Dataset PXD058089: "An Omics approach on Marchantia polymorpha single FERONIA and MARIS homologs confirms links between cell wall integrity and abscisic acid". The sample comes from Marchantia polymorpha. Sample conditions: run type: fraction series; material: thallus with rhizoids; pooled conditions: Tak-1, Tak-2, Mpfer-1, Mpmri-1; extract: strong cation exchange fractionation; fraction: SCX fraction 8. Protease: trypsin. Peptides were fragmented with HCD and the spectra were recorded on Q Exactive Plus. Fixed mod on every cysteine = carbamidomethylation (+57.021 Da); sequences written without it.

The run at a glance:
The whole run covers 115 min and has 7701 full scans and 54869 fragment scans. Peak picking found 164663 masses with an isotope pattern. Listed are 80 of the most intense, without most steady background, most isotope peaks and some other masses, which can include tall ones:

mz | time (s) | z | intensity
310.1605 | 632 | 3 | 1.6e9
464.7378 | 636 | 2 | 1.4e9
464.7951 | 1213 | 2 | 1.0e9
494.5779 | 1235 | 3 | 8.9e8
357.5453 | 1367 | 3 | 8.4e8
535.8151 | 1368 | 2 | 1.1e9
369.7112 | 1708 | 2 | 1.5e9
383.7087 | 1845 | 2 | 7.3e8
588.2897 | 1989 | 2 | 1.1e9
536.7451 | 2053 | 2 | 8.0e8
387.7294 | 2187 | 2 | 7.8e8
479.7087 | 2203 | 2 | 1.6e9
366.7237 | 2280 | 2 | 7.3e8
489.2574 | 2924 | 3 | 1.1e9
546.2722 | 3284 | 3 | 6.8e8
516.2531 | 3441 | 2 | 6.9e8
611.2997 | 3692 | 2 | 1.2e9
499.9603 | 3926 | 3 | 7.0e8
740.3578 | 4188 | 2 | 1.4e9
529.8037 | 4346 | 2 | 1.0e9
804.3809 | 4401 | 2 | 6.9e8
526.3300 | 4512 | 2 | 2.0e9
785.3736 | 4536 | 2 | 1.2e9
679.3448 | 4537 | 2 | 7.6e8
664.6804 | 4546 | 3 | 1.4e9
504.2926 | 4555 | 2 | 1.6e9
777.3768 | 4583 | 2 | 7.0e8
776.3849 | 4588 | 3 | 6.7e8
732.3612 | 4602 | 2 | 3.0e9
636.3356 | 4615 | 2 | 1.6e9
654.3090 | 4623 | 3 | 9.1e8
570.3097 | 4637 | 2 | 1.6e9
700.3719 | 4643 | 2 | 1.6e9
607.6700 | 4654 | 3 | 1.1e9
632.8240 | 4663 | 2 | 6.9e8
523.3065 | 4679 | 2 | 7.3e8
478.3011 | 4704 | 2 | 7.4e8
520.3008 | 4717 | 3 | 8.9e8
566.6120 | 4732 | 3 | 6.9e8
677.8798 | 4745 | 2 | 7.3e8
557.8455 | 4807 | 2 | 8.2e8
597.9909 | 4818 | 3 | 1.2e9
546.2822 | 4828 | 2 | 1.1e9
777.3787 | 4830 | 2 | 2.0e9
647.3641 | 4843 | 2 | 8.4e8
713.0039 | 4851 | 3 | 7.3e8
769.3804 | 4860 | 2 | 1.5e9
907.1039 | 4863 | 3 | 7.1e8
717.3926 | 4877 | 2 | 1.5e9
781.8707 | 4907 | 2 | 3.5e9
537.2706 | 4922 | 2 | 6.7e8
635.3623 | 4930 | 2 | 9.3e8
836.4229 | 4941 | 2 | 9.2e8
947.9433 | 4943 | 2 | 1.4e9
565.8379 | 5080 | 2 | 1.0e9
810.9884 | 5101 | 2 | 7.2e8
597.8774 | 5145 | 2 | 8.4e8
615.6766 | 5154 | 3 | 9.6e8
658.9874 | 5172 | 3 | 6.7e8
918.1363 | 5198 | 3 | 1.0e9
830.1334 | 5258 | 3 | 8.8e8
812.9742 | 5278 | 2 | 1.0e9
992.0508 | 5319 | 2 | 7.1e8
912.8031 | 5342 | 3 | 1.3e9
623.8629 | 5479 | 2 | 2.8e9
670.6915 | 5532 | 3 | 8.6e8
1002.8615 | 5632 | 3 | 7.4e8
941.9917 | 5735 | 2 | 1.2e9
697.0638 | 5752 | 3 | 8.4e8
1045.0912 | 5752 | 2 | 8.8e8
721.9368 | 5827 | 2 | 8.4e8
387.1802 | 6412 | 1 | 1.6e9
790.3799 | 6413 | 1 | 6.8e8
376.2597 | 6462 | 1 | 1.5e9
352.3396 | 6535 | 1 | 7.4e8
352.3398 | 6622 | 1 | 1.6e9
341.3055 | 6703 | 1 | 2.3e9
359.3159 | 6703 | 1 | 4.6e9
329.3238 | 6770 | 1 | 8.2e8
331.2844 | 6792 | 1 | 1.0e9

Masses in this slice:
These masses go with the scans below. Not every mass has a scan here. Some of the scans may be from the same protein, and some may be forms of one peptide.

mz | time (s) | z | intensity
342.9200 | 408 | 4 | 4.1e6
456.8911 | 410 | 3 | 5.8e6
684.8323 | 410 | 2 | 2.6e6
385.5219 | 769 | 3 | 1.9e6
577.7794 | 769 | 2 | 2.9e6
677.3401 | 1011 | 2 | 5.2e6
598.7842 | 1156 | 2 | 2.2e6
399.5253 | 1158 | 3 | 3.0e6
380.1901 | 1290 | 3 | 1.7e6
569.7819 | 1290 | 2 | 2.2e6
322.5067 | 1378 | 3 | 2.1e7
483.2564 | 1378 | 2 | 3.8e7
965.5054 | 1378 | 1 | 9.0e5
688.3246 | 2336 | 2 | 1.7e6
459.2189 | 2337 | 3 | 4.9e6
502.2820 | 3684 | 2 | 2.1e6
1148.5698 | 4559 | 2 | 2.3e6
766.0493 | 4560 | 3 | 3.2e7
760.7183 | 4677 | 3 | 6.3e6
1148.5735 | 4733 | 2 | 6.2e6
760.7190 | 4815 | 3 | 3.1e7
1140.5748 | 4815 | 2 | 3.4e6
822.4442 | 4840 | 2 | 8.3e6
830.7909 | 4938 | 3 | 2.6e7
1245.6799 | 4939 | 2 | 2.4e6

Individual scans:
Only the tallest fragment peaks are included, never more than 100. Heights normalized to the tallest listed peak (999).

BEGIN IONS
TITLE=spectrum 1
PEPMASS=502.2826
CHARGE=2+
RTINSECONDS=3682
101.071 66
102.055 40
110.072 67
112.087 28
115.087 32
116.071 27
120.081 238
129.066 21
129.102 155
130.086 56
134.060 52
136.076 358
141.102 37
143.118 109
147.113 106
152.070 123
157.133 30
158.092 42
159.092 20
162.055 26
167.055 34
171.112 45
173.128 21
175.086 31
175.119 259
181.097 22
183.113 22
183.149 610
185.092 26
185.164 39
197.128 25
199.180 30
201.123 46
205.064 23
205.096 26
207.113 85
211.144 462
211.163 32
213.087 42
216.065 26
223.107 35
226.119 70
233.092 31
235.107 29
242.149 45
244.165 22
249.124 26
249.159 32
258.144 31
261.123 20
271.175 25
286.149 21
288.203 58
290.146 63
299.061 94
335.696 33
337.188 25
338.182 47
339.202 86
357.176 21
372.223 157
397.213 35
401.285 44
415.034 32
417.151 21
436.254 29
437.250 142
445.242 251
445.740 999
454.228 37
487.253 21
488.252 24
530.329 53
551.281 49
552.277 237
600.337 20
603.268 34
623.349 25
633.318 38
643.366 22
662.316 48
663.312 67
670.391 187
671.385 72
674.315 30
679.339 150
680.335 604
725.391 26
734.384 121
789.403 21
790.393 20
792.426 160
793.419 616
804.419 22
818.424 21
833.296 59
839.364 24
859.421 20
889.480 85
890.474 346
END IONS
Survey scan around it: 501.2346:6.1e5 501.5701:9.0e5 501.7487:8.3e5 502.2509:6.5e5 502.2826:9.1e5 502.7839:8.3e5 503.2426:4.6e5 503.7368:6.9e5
Candidates:
1. LPLQDVYR (0.99)
Protein: a variant or close relative of Elongation factor 1-alpha (AXG93_4620s1140, A0A176VWX1)
Peak annotations: 445.740: y7²⁺; 793.419: y6; 183.149: a2; 680.335: y5; 211.144: b2; 136.076: imm. Y; 890.474: y7; 175.119: y1; 552.277: y4; 437.250: y3; 339.202: internal PLQ; 663.312: y5-NH3; 101.071: imm. Q; 338.182: y2; 242.149: internal LQ; 158.092: y1-NH3; 454.228: internal PLQD; 397.213: y6²⁺; 112.087: imm. R-NH3; 357.176: internal LQD

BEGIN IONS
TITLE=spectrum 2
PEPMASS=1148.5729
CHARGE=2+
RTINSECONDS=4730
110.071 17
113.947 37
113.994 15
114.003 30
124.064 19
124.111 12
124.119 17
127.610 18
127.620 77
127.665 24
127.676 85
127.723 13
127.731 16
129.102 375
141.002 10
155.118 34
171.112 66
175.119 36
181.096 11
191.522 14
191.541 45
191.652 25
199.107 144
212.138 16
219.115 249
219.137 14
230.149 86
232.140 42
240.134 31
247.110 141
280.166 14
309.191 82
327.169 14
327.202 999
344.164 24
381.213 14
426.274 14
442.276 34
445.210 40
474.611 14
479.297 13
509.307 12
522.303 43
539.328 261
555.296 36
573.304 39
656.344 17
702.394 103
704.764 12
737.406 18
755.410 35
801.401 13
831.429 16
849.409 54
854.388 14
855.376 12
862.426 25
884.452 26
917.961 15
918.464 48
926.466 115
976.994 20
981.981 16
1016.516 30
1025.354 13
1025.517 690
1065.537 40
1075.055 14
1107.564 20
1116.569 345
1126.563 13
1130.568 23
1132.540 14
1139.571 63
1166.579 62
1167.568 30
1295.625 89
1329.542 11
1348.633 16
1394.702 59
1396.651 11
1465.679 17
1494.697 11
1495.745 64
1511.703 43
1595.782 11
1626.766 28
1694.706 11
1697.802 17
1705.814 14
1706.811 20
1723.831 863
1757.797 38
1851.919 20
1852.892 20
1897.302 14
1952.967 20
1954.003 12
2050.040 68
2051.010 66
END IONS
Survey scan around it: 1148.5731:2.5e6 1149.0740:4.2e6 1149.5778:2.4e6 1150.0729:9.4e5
Candidates:
1. M(ox)VPTKPMTVETFSEYPPLGR (0.99)
Protein: a variant or close relative of Elongation factor 1-alpha (AXG93_4620s1140, A0A176VWX1)
Peak annotations: 327.202: internal PTK; 1723.831: y15; 1025.517: y18²⁺; 1116.569: precursor-CH4SO²⁺; 539.328: y5; 219.115: a2; 199.107: internal PT; 247.110: b2; 926.466: y16²⁺; 702.394: y6; 1295.625: y11; 230.149: internal TK; 309.191: internal PTK-H2O; 2050.040: y18; 171.112: internal LG; 1495.745: y13; 1139.571: precursor-H2O²⁺; 1166.579: y10; 1394.702: y12; 918.464: y8; 522.303: y5-NH3; 232.140: y2; 1065.537: y9; 445.210: b4; 573.304: b5; 1757.797: b15; 555.296: b5-H2O; 175.119: y1; 442.276: y4; 1016.516: y18-H2O²⁺; 1626.766: y14; 884.452: b8-H2O; 862.426: y15²⁺; 344.164: b3; 1130.568: b10; 1952.967: y17; 1851.919: y16; 1706.811: y15-NH3; 976.994: y17²⁺; 1465.679: b13; 656.344: internal PTKPMT; 831.429: y7; 212.138: internal TK-H2O; 917.961: y16-NH3²⁺; 280.166: b3-CH4SO; 381.213: b4-CH4SO; 1705.814: y15-H2O; 1075.055: y19²⁺; 801.401: b7; 509.307: b5-CH4SO; 181.096: internal PT-H2O

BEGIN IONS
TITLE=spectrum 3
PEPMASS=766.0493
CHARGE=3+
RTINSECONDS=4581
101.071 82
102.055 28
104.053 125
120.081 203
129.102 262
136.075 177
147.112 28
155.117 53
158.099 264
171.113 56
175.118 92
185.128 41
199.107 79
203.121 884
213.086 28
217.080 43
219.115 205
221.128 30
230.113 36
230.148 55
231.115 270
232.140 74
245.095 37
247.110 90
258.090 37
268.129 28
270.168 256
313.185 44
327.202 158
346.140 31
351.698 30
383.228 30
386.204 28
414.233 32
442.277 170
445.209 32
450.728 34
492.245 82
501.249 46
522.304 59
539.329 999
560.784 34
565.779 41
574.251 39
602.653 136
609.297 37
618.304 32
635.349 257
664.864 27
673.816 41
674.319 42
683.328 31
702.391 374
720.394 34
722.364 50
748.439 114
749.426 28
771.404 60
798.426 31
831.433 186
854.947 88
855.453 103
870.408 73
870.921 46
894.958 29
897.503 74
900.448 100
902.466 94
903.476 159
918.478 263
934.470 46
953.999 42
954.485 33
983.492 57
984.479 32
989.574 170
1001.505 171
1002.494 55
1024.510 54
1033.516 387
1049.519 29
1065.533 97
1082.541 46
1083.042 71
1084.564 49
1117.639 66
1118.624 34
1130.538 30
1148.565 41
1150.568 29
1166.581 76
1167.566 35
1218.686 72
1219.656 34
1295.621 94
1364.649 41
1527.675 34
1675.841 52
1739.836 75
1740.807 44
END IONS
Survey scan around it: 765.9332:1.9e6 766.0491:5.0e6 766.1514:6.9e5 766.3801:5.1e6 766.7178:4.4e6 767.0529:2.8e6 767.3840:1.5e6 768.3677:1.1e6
Same neutral mass as scan 2, at another charge, but 2 min earlier. A modification may sit on another residue here, which would move the fragments between the two sites. Recurring here: scan 2's y2, y4, y5, y6, y7, y9, y10 and y11.
Candidates:
1. MVPTKPM(ox)TVETFSEYPPLGR (0.99)
Protein: a variant or close relative of Elongation factor 1-alpha (AXG93_4620s1140, A0A176VWX1)
Peak annotations: 539.329: y5; 203.121: a2; 1033.516: y18²⁺; 702.391: y6; 231.115: b2; 270.168: y5²⁺; 120.081: imm. F; 831.433: y7; 136.075: imm. Y; 1001.505: b9; 442.277: y4; 327.202: internal PTK; 104.053: imm. M; 900.448: y8-H2O; 1065.533: y9; 1295.621: y11; 902.466: y16-CH4SO²⁺; 175.118: y1; 199.107: internal PT; 1166.581: y10; 1739.836: y15; 232.140: y2; 870.408: y15²⁺; 1083.042: y19²⁺; 522.304: y5-NH3; 983.492: b9-H2O; 171.113: internal LG; 230.148: internal TK; 722.364: y19³⁺; 934.470: y16²⁺; 217.080: internal SE; 1148.565: y10-H2O; 565.779: b10²⁺; 574.251: internal PM(ox)TVE; 245.095: internal PM(ox); 450.728: y8-H2O²⁺; 445.209: internal PM(ox)TV; 984.479: b9-NH3; 346.140: internal PM(ox)T; 351.698: y6²⁺; 102.055: imm. E

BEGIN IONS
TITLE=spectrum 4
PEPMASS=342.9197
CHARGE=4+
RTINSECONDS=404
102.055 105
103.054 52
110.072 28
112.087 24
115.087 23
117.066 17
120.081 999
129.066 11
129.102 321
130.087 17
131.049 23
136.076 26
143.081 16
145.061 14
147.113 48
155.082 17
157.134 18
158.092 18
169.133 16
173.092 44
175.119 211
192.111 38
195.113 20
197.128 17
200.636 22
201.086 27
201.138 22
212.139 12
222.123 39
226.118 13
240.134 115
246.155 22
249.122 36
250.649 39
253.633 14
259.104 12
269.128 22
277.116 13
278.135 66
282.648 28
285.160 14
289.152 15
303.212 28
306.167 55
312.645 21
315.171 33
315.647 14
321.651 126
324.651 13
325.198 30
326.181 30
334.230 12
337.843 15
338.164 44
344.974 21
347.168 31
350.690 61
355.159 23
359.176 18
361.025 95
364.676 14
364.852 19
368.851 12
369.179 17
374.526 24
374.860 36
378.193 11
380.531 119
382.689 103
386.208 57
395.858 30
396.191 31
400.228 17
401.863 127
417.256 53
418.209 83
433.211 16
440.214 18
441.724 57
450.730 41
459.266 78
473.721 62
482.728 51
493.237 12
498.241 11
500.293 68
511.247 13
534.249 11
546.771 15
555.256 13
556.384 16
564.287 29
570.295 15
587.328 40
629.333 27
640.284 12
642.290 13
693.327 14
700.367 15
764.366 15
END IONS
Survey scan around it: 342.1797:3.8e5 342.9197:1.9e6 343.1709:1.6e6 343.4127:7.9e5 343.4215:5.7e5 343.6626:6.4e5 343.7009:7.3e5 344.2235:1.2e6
Candidates:
1. FEKEAAEM(ox)NKR (0.99)
Protein: Elongation factor 1-alpha (AXG93_4620s1140, A0A176VWX1)
Peak annotations: 120.081: imm. F; 175.119: y1; 102.055: imm. E; 382.689: y6²⁺; 418.209: y7²⁺; 500.293: y4-CH4SO; 473.721: y8-H2O²⁺; 350.690: y6-CH4SO²⁺; 386.208: y7-CH4SO²⁺; 417.256: y3; 482.728: y8²⁺; 338.164: y5-H2O²⁺; 450.730: y8-CH4SO²⁺; 250.649: y4-CH4SO²⁺; 249.122: a2; 315.171: y5-CH4SO²⁺; 347.168: y5²⁺; 564.287: y4; 303.212: y2; 282.648: y4²⁺; 629.333: y5-CH4SO; 112.087: imm. R-NH3; 364.852: y9³⁺; 158.092: y1-NH3; 400.228: y3-NH3; 546.771: y9²⁺; 764.366: y6; 700.367: y6-CH4SO; 693.327: y5; 277.116: b2; 259.104: b2-H2O; 534.249: b4

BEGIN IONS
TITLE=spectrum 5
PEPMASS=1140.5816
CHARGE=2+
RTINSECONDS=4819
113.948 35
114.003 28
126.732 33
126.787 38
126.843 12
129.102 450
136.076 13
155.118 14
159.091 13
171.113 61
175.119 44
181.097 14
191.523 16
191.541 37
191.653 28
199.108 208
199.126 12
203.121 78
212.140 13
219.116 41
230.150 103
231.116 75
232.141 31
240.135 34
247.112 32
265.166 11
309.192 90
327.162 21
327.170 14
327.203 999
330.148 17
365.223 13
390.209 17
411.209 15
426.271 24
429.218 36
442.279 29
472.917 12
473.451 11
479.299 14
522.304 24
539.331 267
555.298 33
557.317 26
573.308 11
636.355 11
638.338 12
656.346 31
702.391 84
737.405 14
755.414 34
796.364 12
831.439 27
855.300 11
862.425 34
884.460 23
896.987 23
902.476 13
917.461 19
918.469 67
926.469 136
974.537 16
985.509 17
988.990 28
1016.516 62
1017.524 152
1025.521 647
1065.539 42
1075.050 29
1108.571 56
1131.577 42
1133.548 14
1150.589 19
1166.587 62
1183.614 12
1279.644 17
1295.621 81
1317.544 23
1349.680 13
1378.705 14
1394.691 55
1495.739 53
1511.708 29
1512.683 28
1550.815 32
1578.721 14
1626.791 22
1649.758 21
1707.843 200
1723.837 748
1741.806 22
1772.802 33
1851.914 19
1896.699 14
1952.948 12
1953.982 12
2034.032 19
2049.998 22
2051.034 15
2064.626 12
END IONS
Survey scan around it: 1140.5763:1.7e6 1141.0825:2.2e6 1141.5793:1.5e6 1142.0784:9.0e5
Relative to scan 3, the neutral mass is about 15.98 Da lighter. The peaks in common include scan 3's y2, y4, y5, y6, y7, y9, y10 and y11. Shifted by that mass, divided by the ion's charge: that scan's b9 to 985.509, y15 to 1723.837, y15²⁺ to 862.425, y16²⁺ to 926.469, y18²⁺ to 1025.521.
Candidates:
1. MVPTKPMTVETFSEYPPLGR (0.90)
Protein: a variant or close relative of Elongation factor 1-alpha (AXG93_4620s1140, A0A176VWX1)
Peak annotations: 327.203: internal PTK; 1723.837: y15; 1025.521: y18²⁺; 539.331: y5; 199.108: internal PT; 926.469: y16²⁺; 230.150: internal TK; 309.192: internal PTK-H2O; 702.391: y6; 1295.621: y11; 203.121: a2; 231.116: b2; 918.469: y8; 1166.587: y10; 1016.516: y18-H2O²⁺; 171.113: internal LG; 1394.691: y12; 1495.739: y13; 175.119: y1; 1131.577: precursor-H2O²⁺; 1065.539: y9; 429.218: b4; 862.425: y15²⁺; 555.298: internal PTKPM; 232.141: y2; 656.346: internal PTKPMT; 442.279: y4; 1075.050: y19²⁺; 831.439: y7; 557.317: b5; 522.304: y5-NH3; 426.271: internal VPTK; 2049.998: y18; 1626.791: y14; 1741.806: b15; 917.461: y16-H2O²⁺; 1851.914: y16; 985.509: b9; 330.148: internal PMT; 411.209: b4-H2O; 181.097: internal PT-H2O; 136.076: imm. Y; 212.140: internal TK-H2O; 1952.948: y17; 636.355: b6-H2O

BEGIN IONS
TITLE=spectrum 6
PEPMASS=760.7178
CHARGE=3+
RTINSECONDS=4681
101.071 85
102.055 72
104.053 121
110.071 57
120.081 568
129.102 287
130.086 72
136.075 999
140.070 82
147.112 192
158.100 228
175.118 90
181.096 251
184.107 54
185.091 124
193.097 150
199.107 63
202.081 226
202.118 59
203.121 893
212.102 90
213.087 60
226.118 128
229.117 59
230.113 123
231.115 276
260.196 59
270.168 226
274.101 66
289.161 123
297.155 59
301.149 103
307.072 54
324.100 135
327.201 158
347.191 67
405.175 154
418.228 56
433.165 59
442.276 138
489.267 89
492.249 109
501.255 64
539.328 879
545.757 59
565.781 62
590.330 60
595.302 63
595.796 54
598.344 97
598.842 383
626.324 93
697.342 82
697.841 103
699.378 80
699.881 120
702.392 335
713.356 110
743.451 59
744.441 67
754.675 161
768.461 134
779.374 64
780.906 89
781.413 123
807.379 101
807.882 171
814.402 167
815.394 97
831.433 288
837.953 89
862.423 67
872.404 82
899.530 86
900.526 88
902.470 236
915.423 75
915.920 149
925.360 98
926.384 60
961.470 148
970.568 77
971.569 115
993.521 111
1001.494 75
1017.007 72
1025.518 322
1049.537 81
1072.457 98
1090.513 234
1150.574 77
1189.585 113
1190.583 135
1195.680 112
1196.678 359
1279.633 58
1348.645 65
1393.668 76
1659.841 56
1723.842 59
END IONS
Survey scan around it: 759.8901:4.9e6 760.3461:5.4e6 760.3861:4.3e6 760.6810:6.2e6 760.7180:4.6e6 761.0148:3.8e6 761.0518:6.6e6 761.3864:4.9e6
Candidates:
1. MVPTKPM(ox)TVETFAEYPPLGR (0.99)
Protein: a variant or close relative of Elongation factor 1-alpha (AXG93_4620s1140, A0A176VWX1)
Peak annotations: 136.075: imm. Y; 203.121: a2; 539.328: y5; 120.081: imm. F; 702.392: y6; 1025.518: y18²⁺; 831.433: y7; 231.115: b2; 181.096: internal PT-H2O; 902.470: y8; 270.168: y5²⁺; 814.402: y7-NH3; 327.201: internal PTK; 442.276: y4; 104.053: imm. M; 993.521: y18-CH4SO²⁺; 175.118: y1; 1049.537: y9; 102.055: imm. E; 1017.007: y18-NH3²⁺; 862.423: y15²⁺; 501.255: b9²⁺; 199.107: internal PT; 565.781: b10²⁺; 229.117: internal VE; 1723.842: y15; 1279.633: y11; 1659.841: y15-CH4SO
Further peaks fit a co-eluting peptide: QTGYSEGYGFVEFTSHAAAEK/3 at m/z 760.35, with 147.112: y1; 230.113: b2; 347.191: y3; 418.228: y4; 489.267: y5; 626.324: y6; 713.356: y7; 961.470: y9; 1090.513: y10; 1189.585: y11; 1393.668: y13

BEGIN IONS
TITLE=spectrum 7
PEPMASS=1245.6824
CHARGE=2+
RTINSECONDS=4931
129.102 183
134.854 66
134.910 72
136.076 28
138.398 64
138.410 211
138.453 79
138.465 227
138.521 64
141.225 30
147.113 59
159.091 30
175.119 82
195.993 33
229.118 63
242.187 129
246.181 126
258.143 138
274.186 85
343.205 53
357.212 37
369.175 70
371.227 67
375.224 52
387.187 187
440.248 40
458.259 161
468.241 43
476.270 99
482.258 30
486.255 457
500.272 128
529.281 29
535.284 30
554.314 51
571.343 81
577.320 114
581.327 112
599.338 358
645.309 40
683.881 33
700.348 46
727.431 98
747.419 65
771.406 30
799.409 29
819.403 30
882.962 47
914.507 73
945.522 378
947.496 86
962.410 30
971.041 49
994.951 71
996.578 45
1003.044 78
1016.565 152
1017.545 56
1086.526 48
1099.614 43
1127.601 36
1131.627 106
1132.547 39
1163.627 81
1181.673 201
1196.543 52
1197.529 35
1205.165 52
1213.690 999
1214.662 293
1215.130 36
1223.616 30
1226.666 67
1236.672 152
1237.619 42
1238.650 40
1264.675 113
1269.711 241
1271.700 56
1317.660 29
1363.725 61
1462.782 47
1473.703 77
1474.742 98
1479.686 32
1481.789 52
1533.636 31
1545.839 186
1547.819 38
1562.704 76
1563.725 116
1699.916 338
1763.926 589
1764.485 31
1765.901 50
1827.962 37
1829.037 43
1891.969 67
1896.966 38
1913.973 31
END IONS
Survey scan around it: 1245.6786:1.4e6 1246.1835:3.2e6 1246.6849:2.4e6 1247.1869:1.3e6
Candidates:
1. VETGVIKPGM(ox)VVTFAPTGLTTEVK (0.99)
Protein: a variant or close relative of Elongation factor 1-alpha (AXG93_4620s1140, A0A176VWX1)
Peak annotations: 1763.926: y17; 486.255: b5; 945.522: y9; 599.338: b6; 1699.916: y17-CH4SO; 387.187: b4; 1545.839: b15; 129.102: y1-H2O; 458.259: y4-H2O; 1016.565: y10; 1236.672: precursor-H2O²⁺; 258.143: internal TGV; 242.187: internal IK; 246.181: y2; 577.320: y5; 1264.675: y12; 581.327: b6-H2O; 1131.627: y22²⁺; 476.270: y4; 727.431: b7; 571.343: a6; 1163.627: y11; 1003.044: y19²⁺; 369.175: b4-H2O; 1226.666: b12; 371.227: internal TGVI; 747.419: y7; 229.118: b2; 1363.725: y13; 147.113: y1; 375.224: y3; 468.241: b5-H2O; 1099.614: a11; 357.212: y3-H2O; 1127.601: b11

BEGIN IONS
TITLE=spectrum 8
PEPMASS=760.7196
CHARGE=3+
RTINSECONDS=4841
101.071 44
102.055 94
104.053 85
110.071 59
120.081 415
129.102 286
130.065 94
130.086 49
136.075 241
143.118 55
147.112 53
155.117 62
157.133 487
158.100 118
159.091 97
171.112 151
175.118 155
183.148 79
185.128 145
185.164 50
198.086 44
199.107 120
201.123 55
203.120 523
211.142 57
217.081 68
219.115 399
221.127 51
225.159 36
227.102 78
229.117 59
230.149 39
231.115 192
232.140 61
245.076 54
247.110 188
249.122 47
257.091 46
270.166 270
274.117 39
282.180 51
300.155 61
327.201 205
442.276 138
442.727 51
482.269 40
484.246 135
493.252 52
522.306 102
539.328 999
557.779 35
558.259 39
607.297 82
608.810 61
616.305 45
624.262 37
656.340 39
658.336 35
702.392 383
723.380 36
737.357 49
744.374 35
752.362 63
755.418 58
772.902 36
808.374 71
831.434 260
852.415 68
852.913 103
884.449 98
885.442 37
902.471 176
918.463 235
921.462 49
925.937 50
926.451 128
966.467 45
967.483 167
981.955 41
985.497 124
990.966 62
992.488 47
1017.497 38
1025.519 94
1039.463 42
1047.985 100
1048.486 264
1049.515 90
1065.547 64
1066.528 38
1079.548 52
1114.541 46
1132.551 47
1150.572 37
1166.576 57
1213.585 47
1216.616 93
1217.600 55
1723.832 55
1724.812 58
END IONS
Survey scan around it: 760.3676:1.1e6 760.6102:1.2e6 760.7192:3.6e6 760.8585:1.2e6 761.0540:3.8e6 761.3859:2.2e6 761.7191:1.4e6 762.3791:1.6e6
Candidates: no reliable match

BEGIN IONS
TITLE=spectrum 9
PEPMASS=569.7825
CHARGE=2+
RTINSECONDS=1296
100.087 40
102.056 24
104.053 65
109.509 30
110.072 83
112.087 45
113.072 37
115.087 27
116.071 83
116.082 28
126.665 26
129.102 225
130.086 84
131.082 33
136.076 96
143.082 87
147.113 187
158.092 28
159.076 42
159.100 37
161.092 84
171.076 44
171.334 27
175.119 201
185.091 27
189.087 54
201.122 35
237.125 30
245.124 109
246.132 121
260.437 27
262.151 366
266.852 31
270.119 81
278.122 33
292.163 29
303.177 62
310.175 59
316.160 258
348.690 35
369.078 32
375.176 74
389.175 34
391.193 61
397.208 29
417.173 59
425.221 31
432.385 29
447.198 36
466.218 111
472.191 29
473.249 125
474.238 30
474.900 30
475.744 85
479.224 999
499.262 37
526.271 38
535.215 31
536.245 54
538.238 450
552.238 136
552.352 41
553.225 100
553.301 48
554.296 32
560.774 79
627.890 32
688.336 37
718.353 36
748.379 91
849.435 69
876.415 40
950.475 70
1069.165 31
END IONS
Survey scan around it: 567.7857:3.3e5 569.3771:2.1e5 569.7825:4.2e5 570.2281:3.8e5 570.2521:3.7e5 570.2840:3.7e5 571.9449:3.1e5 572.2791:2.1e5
Candidates:
1. STTTGHMIYK (0.99)
Protein: a variant or close relative of Elongation factor 1-alpha (AXG93_4620s1140, A0A176VWX1)
Peak annotations: 129.102: y1-H2O; 147.113: y1; 136.076: imm. Y; 748.379: y6; 475.744: y8²⁺; 130.086: y1-NH3; 161.092: a2; 110.072: imm. H; 560.774: precursor-H2O²⁺; 950.475: y8; 849.435: y7; 104.053: imm. M; 310.175: y2; 189.087: b2; 171.076: b2-H2O; 526.271: y9²⁺; 554.296: y4; 425.221: y7²⁺

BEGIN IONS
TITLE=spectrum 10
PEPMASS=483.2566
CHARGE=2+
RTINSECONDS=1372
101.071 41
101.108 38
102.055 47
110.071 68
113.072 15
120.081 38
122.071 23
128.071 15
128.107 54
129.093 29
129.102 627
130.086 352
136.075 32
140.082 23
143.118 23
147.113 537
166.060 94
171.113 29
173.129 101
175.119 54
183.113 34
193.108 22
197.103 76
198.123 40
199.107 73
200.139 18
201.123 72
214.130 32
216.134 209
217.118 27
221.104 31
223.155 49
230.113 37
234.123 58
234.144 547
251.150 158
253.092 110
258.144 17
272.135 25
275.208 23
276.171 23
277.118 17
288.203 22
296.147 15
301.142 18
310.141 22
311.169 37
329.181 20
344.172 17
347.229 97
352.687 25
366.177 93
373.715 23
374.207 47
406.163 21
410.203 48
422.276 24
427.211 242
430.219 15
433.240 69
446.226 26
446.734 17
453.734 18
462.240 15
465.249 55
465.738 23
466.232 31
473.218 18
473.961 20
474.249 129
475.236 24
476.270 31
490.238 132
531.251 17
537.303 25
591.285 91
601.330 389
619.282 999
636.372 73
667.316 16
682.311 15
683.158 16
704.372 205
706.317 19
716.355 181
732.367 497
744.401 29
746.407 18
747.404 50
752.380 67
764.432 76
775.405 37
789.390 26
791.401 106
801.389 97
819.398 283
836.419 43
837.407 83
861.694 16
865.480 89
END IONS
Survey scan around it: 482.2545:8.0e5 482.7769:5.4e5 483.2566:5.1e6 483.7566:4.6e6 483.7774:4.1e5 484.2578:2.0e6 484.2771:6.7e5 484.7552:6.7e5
Candidates:
1. GRFEEISK (0.98)
Protein: a variant or close relative of Elongation factor 1-alpha (AXG93_4620s1140, A0A176VWX1)
Peak annotations: 619.282: b5; 129.102: y1-H2O; 234.144: y2; 147.113: y1; 732.367: b6; 130.086: y1-NH3; 819.398: b7; 216.134: y2-H2O; 704.372: a6; 490.238: b4; 474.249: precursor-H2O²⁺; 791.401: a7; 173.129: internal IS-CO; 347.229: y3; 801.389: b7-H2O; 591.285: a5; 197.103: b2-NH3; 201.123: internal IS; 752.380: y6; 410.203: b7²⁺; 102.055: imm. E; 101.108: imm. K; 120.081: imm. F; 183.113: internal IS-H2O; 214.130: b2; 476.270: y4; 217.118: y2-NH3; 310.141: b5²⁺; 406.163: internal FEE; 473.218: b4-NH3; 301.142: b5-H2O²⁺; 277.118: internal FE; 344.172: b3-NH3

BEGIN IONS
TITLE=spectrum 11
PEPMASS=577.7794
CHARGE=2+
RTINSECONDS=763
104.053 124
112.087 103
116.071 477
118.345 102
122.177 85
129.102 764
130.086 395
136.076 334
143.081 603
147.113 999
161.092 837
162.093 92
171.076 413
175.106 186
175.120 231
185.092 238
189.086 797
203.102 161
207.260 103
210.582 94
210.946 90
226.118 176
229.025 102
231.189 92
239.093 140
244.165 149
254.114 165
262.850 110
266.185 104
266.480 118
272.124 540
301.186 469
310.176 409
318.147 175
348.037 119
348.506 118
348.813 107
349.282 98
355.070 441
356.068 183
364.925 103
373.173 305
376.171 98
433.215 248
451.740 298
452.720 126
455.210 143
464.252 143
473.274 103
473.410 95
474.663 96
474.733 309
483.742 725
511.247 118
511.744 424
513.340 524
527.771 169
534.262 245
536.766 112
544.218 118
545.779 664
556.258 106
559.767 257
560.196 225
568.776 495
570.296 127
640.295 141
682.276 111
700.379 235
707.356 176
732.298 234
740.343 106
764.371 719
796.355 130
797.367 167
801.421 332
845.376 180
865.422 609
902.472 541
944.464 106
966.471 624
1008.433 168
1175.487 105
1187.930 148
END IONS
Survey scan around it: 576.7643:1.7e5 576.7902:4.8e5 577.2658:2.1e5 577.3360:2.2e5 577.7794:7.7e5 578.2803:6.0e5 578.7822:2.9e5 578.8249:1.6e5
Compared with scan 9, this peptide measures about 15.99 Da heavier. The peaks in common include that scan's b2, y1 and y2. Moved by the same mass, divided by the ion's charge: scan 9's y4 to 570.296, y6 to 764.371, y7 to 865.422, y7²⁺ to 433.215, y8 to 966.471.
Candidates:
1. STTTGHM(ox)IYK (0.99)
Protein: a variant or close relative of Elongation factor 1-alpha (AXG93_4620s1140, A0A176VWX1)
Peak annotations: 147.113: y1; 161.092: a2; 189.086: b2; 129.102: y1-H2O; 483.742: y8²⁺; 764.371: y6; 545.779: precursor-CH4SO²⁺; 966.471: y8; 865.422: y7; 902.472: y8-CH4SO; 272.124: b3-H2O; 568.776: precursor-H2O²⁺; 171.076: b2-H2O; 310.176: y2; 130.086: y1-NH3; 136.076: imm. Y; 801.421: y7-CH4SO; 474.733: y8-H2O²⁺; 373.173: b4-H2O; 451.740: y8-CH4SO²⁺; 433.215: y7²⁺; 534.262: y9²⁺; 185.092: internal TT-H2O; 700.379: y6-CH4SO; 732.298: b7; 175.106: internal TT-CO; 845.376: b8; 707.356: y5; 203.102: internal TT; 455.210: internal GHM(ox)I; 570.296: y4; 104.053: imm. M; 162.093: a2 iso1

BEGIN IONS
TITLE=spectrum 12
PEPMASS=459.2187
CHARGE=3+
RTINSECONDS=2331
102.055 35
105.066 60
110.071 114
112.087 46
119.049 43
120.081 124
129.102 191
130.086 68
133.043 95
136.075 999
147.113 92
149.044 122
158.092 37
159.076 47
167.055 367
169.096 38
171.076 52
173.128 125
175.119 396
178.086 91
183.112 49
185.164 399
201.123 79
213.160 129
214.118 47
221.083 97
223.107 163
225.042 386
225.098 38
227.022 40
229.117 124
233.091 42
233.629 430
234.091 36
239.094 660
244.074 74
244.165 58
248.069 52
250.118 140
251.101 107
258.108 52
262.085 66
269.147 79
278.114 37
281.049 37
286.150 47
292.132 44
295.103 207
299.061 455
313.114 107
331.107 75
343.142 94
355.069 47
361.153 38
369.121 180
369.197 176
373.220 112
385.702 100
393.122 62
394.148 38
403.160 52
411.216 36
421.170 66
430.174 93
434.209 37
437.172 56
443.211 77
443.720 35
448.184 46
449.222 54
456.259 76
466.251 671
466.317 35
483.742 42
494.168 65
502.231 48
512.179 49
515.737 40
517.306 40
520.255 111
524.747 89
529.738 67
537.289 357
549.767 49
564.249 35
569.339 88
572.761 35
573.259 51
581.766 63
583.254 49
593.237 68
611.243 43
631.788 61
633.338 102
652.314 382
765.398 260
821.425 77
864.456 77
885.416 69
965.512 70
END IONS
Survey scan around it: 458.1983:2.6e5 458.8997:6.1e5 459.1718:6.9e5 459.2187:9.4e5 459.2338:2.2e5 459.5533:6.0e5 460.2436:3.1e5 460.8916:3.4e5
Candidates:
1. YSCTVIDAPGHR (0.99)
Protein: a variant or close relative of Elongation factor 1-alpha (AXG93_4620s1140, A0A176VWX1)
Peak annotations: 136.075: imm. Y; 466.251: y4; 233.629: y4²⁺; 175.119: y1; 652.314: y6; 537.289: y5; 765.398: y7; 369.197: y3; 223.107: a2; 110.071: imm. H; 251.101: b2; 133.043: imm. C(cam); 343.142: internal CTV-H2O; 269.147: y5²⁺; 965.512: y9; 593.237: b5-H2O; 494.168: b4-H2O; 393.122: b3-H2O; 449.222: y4-NH3; 512.179: b4; 583.254: a5; 112.087: imm. R-NH3; 448.184: internal SCTV; 611.243: b5; 233.091: b2-H2O; 361.153: internal CTV; 158.092: y1-NH3

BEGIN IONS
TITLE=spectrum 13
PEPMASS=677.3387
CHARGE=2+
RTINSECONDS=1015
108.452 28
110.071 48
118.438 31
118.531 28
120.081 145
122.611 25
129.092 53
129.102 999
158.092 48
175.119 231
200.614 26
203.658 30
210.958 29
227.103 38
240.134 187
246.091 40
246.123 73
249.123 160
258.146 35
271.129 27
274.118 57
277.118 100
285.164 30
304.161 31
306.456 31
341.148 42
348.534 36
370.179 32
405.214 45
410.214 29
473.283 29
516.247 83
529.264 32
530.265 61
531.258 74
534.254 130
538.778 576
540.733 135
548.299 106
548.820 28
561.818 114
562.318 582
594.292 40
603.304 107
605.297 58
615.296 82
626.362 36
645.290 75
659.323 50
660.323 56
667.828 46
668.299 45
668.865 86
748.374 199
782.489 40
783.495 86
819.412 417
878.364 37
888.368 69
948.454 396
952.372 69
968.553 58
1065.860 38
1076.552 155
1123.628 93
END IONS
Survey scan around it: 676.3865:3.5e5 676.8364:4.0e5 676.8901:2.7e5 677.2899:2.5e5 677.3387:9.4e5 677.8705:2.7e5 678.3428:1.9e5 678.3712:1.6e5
Candidates:
1. FEKEAAEMNKR picked at isotope +1 (0.99)
Protein: Elongation factor 1-alpha (AXG93_4620s1140, A0A176VWX1)
Peak annotations: 538.778: y9²⁺; 819.412: y7; 948.454: y8; 175.119: y1; 748.374: y6; 240.134: internal EK-H2O; 249.123: a2; 1076.552: y9; 120.081: imm. F; 534.254: b4; 603.304: y10²⁺; 548.299: y4; 277.118: b2; 516.247: b4-H2O; 530.265: y9-NH3²⁺; 605.297: b5; 660.323: y5-NH3; 659.323: y5-H2O; 158.092: y1-NH3; 667.828: precursor-H2O²⁺; 405.214: b3; 246.091: internal MN; 594.292: y10-H2O²⁺; 258.146: internal EK; 410.214: y7²⁺

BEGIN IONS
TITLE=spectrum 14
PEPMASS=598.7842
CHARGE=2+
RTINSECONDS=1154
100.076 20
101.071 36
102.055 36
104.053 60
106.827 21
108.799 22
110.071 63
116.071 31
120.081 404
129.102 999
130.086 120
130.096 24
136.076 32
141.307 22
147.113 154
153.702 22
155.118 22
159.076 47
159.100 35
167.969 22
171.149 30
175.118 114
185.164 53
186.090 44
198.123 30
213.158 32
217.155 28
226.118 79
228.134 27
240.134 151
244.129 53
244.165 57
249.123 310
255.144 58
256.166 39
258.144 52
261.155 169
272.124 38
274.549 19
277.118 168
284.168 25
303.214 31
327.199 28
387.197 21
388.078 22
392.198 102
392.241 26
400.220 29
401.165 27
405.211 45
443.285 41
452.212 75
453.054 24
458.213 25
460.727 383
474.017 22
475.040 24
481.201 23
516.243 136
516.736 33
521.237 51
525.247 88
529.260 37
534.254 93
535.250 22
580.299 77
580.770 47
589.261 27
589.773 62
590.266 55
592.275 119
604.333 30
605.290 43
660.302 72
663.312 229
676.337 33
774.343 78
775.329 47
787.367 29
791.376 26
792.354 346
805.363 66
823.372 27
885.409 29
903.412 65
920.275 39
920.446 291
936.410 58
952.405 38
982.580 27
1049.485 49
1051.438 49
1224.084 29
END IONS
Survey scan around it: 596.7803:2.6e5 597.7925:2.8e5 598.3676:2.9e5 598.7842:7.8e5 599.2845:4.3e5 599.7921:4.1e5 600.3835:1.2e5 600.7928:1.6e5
Relative to scan 4, this peptide measures about 172.10 Da lighter. The peaks in common include that scan's b2 and b4. Shifted by that mass, divided by the ion's charge: that scan's y4 to 392.198 (y3 here), y5 to 521.237 (y4 here), y6 to 592.275 (y5 here), y9²⁺ to 460.727 (y8²⁺ here).
Candidates:
1. FEKEAAEMNK (0.99)
Protein: Elongation factor 1-alpha (AXG93_4620s1140, A0A176VWX1)
Peak annotations: 129.102: y1-H2O; 120.081: imm. F; 460.727: y8²⁺; 792.354: y7; 249.123: a2; 920.446: y8; 663.312: y6; 261.155: y2; 277.118: b2; 147.113: y1; 240.134: internal EK-H2O; 516.243: b4-H2O; 130.086: y1-NH3; 592.275: y5; 392.198: y3; 534.254: b4; 525.247: y9²⁺; 774.343: y7-H2O; 452.212: y8-NH3²⁺; 805.363: b7; 903.412: y8-NH3; 589.773: precursor-H2O²⁺; 104.053: imm. M; 936.410: b8; 590.266: precursor-NH3²⁺; 244.129: y2-NH3; 258.144: internal EK; 521.237: y4; 1049.485: y9; 775.329: y7-NH3; 405.211: b3; 605.290: b5; 272.124: internal EAA; 102.055: imm. E; 400.220: internal KEAA; 787.367: b7-H2O; 401.165: internal EAAE; 387.197: b3-H2O

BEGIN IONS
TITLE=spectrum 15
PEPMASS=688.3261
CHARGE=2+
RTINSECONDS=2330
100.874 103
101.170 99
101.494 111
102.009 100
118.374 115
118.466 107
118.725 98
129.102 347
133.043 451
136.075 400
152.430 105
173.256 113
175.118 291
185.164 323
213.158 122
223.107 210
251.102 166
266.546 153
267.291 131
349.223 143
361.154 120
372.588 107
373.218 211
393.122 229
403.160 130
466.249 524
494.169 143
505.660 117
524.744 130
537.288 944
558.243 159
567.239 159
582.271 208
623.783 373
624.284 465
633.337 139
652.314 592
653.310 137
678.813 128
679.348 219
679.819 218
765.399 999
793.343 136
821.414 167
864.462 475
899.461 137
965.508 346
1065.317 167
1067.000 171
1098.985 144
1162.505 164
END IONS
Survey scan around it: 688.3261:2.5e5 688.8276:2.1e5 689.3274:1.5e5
Same neutral mass as scan 12, in a different charge state and at about the same time. Recurring here: scan 12's b2, y1, y4, y5, y6, y7 and y9.
Candidates:
1. YSCTVIDAPGHR (0.99)
Protein: a variant or close relative of Elongation factor 1-alpha (AXG93_4620s1140, A0A176VWX1)
Peak annotations: 765.399: y7; 537.288: y5; 652.314: y6; 466.249: y4; 864.462: y8; 133.043: imm. C(cam); 136.075: imm. Y; 965.508: y9; 185.164: internal VI-CO; 175.118: y1; 393.122: b3-H2O; 223.107: a2; 251.102: b2; 494.169: b4-H2O; 213.158: internal VI; 361.154: internal CTV

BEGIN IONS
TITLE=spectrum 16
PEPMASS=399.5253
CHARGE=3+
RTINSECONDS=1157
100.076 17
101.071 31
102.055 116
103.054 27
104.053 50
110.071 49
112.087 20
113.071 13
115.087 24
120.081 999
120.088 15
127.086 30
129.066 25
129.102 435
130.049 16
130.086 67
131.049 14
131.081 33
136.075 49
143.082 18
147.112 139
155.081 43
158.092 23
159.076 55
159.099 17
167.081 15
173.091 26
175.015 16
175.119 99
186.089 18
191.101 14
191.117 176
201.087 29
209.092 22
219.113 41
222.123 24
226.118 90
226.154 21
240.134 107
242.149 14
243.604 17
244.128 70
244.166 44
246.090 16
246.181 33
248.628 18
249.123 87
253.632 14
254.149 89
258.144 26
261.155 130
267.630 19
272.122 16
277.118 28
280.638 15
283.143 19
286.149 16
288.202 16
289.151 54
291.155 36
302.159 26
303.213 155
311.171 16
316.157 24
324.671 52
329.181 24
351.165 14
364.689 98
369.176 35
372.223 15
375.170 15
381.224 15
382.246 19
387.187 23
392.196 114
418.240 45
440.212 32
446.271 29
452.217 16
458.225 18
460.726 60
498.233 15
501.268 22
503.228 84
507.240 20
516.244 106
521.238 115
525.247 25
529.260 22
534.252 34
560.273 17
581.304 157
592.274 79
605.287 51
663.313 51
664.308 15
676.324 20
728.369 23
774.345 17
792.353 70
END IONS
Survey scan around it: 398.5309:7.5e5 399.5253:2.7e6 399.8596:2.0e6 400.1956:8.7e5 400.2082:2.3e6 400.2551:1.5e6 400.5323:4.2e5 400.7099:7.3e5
The same neutral mass as scan 14, in a different charge state and at about the same time. Recurring here: scan 14's y2, y3, y4, y5, y6, y7, y8²⁺ and y9²⁺.
Candidates:
1. FEKEAAEMNK (0.99)
Protein: Elongation factor 1-alpha (AXG93_4620s1140, A0A176VWX1)
Peak annotations: 120.081: imm. F; 129.102: y1-H2O; 147.112: y1; 261.155: y2; 102.055: imm. E; 521.238: y4; 392.196: y3; 240.134: internal EK-H2O; 516.244: b4-H2O; 249.123: a2; 503.228: y4-H2O; 592.274: y5; 244.128: y2-NH3; 792.353: y7; 130.086: y1-NH3; 460.726: y8²⁺; 663.313: y6; 605.287: b5; 104.053: imm. M; 369.176: internal EKE-H2O; 534.252: b4; 131.081: y2²⁺; 201.087: internal EA; 277.118: b2; 173.091: internal EA-CO; 258.144: internal EK; 525.247: y9²⁺; 329.181: internal KEA; 115.087: internal AA-CO; 387.187: internal EKE; 676.324: b6; 267.630: b4²⁺; 143.082: internal AA; 458.225: internal EKEA; 774.345: y7-H2O; 452.217: y8-NH3²⁺; 272.122: internal EAA; 246.090: internal MN; 311.171: internal KEA-H2O; 375.170: y3-NH3

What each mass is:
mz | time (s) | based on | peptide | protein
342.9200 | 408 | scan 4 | FEKEAAEM(ox)NKR | Elongation factor 1-alpha (A0A176VWX1)
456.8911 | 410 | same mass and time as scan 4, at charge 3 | FEKEAAEM(ox)NKR | Elongation factor 1-alpha (A0A176VWX1)
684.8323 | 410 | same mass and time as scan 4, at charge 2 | FEKEAAEM(ox)NKR | Elongation factor 1-alpha (A0A176VWX1)
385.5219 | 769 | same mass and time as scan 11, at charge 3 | STTTGHM(ox)IYK | a variant or close relative of Elongation factor 1-alpha (A0A176VWX1)
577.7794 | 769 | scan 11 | STTTGHM(ox)IYK | a variant or close relative of Elongation factor 1-alpha (A0A176VWX1)
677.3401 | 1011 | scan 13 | FEKEAAEMNKR picked at isotope +1 | Elongation factor 1-alpha (A0A176VWX1)
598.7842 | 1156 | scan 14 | FEKEAAEMNK | Elongation factor 1-alpha (A0A176VWX1)
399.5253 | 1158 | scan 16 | FEKEAAEMNK | Elongation factor 1-alpha (A0A176VWX1)
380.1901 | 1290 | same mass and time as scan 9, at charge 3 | STTTGHMIYK | a variant or close relative of Elongation factor 1-alpha (A0A176VWX1)
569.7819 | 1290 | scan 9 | STTTGHMIYK | a variant or close relative of Elongation factor 1-alpha (A0A176VWX1)
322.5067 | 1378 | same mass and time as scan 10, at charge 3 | GRFEEISK | a variant or close relative of Elongation factor 1-alpha (A0A176VWX1)
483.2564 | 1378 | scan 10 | GRFEEISK | a variant or close relative of Elongation factor 1-alpha (A0A176VWX1)
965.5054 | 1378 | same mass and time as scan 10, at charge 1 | GRFEEISK | a variant or close relative of Elongation factor 1-alpha (A0A176VWX1)
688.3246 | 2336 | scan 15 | YSCTVIDAPGHR | a variant or close relative of Elongation factor 1-alpha (A0A176VWX1)
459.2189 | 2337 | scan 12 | YSCTVIDAPGHR | a variant or close relative of Elongation factor 1-alpha (A0A176VWX1)
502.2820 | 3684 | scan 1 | LPLQDVYR | a variant or close relative of Elongation factor 1-alpha (A0A176VWX1)
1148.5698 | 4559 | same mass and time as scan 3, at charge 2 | MVPTKPM(ox)TVETFSEYPPLGR | a variant or close relative of Elongation factor 1-alpha (A0A176VWX1)
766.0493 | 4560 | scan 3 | MVPTKPM(ox)TVETFSEYPPLGR | a variant or close relative of Elongation factor 1-alpha (A0A176VWX1)
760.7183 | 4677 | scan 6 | MVPTKPM(ox)TVETFAEYPPLGR | a variant or close relative of Elongation factor 1-alpha (A0A176VWX1)
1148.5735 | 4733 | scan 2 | M(ox)VPTKPMTVETFSEYPPLGR | a variant or close relative of Elongation factor 1-alpha (A0A176VWX1)
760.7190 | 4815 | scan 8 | unassigned | -
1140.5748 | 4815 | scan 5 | MVPTKPMTVETFSEYPPLGR | a variant or close relative of Elongation factor 1-alpha (A0A176VWX1)
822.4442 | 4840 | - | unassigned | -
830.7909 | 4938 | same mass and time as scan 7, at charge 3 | VETGVIKPGM(ox)VVTFAPTGLTTEVK | a variant or close relative of Elongation factor 1-alpha (A0A176VWX1)
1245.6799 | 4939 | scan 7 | VETGVIKPGM(ox)VVTFAPTGLTTEVK | a variant or close relative of Elongation factor 1-alpha (A0A176VWX1)

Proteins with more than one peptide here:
- Scans 1, 2, 3, 4, 5, 6, 7, 9, 10, 11, 12, 13, 14, 15 and 16: 9 peptides of Elongation factor 1-alpha (AXG93_4620s1140, A0A176VWX1) or of its close relatives.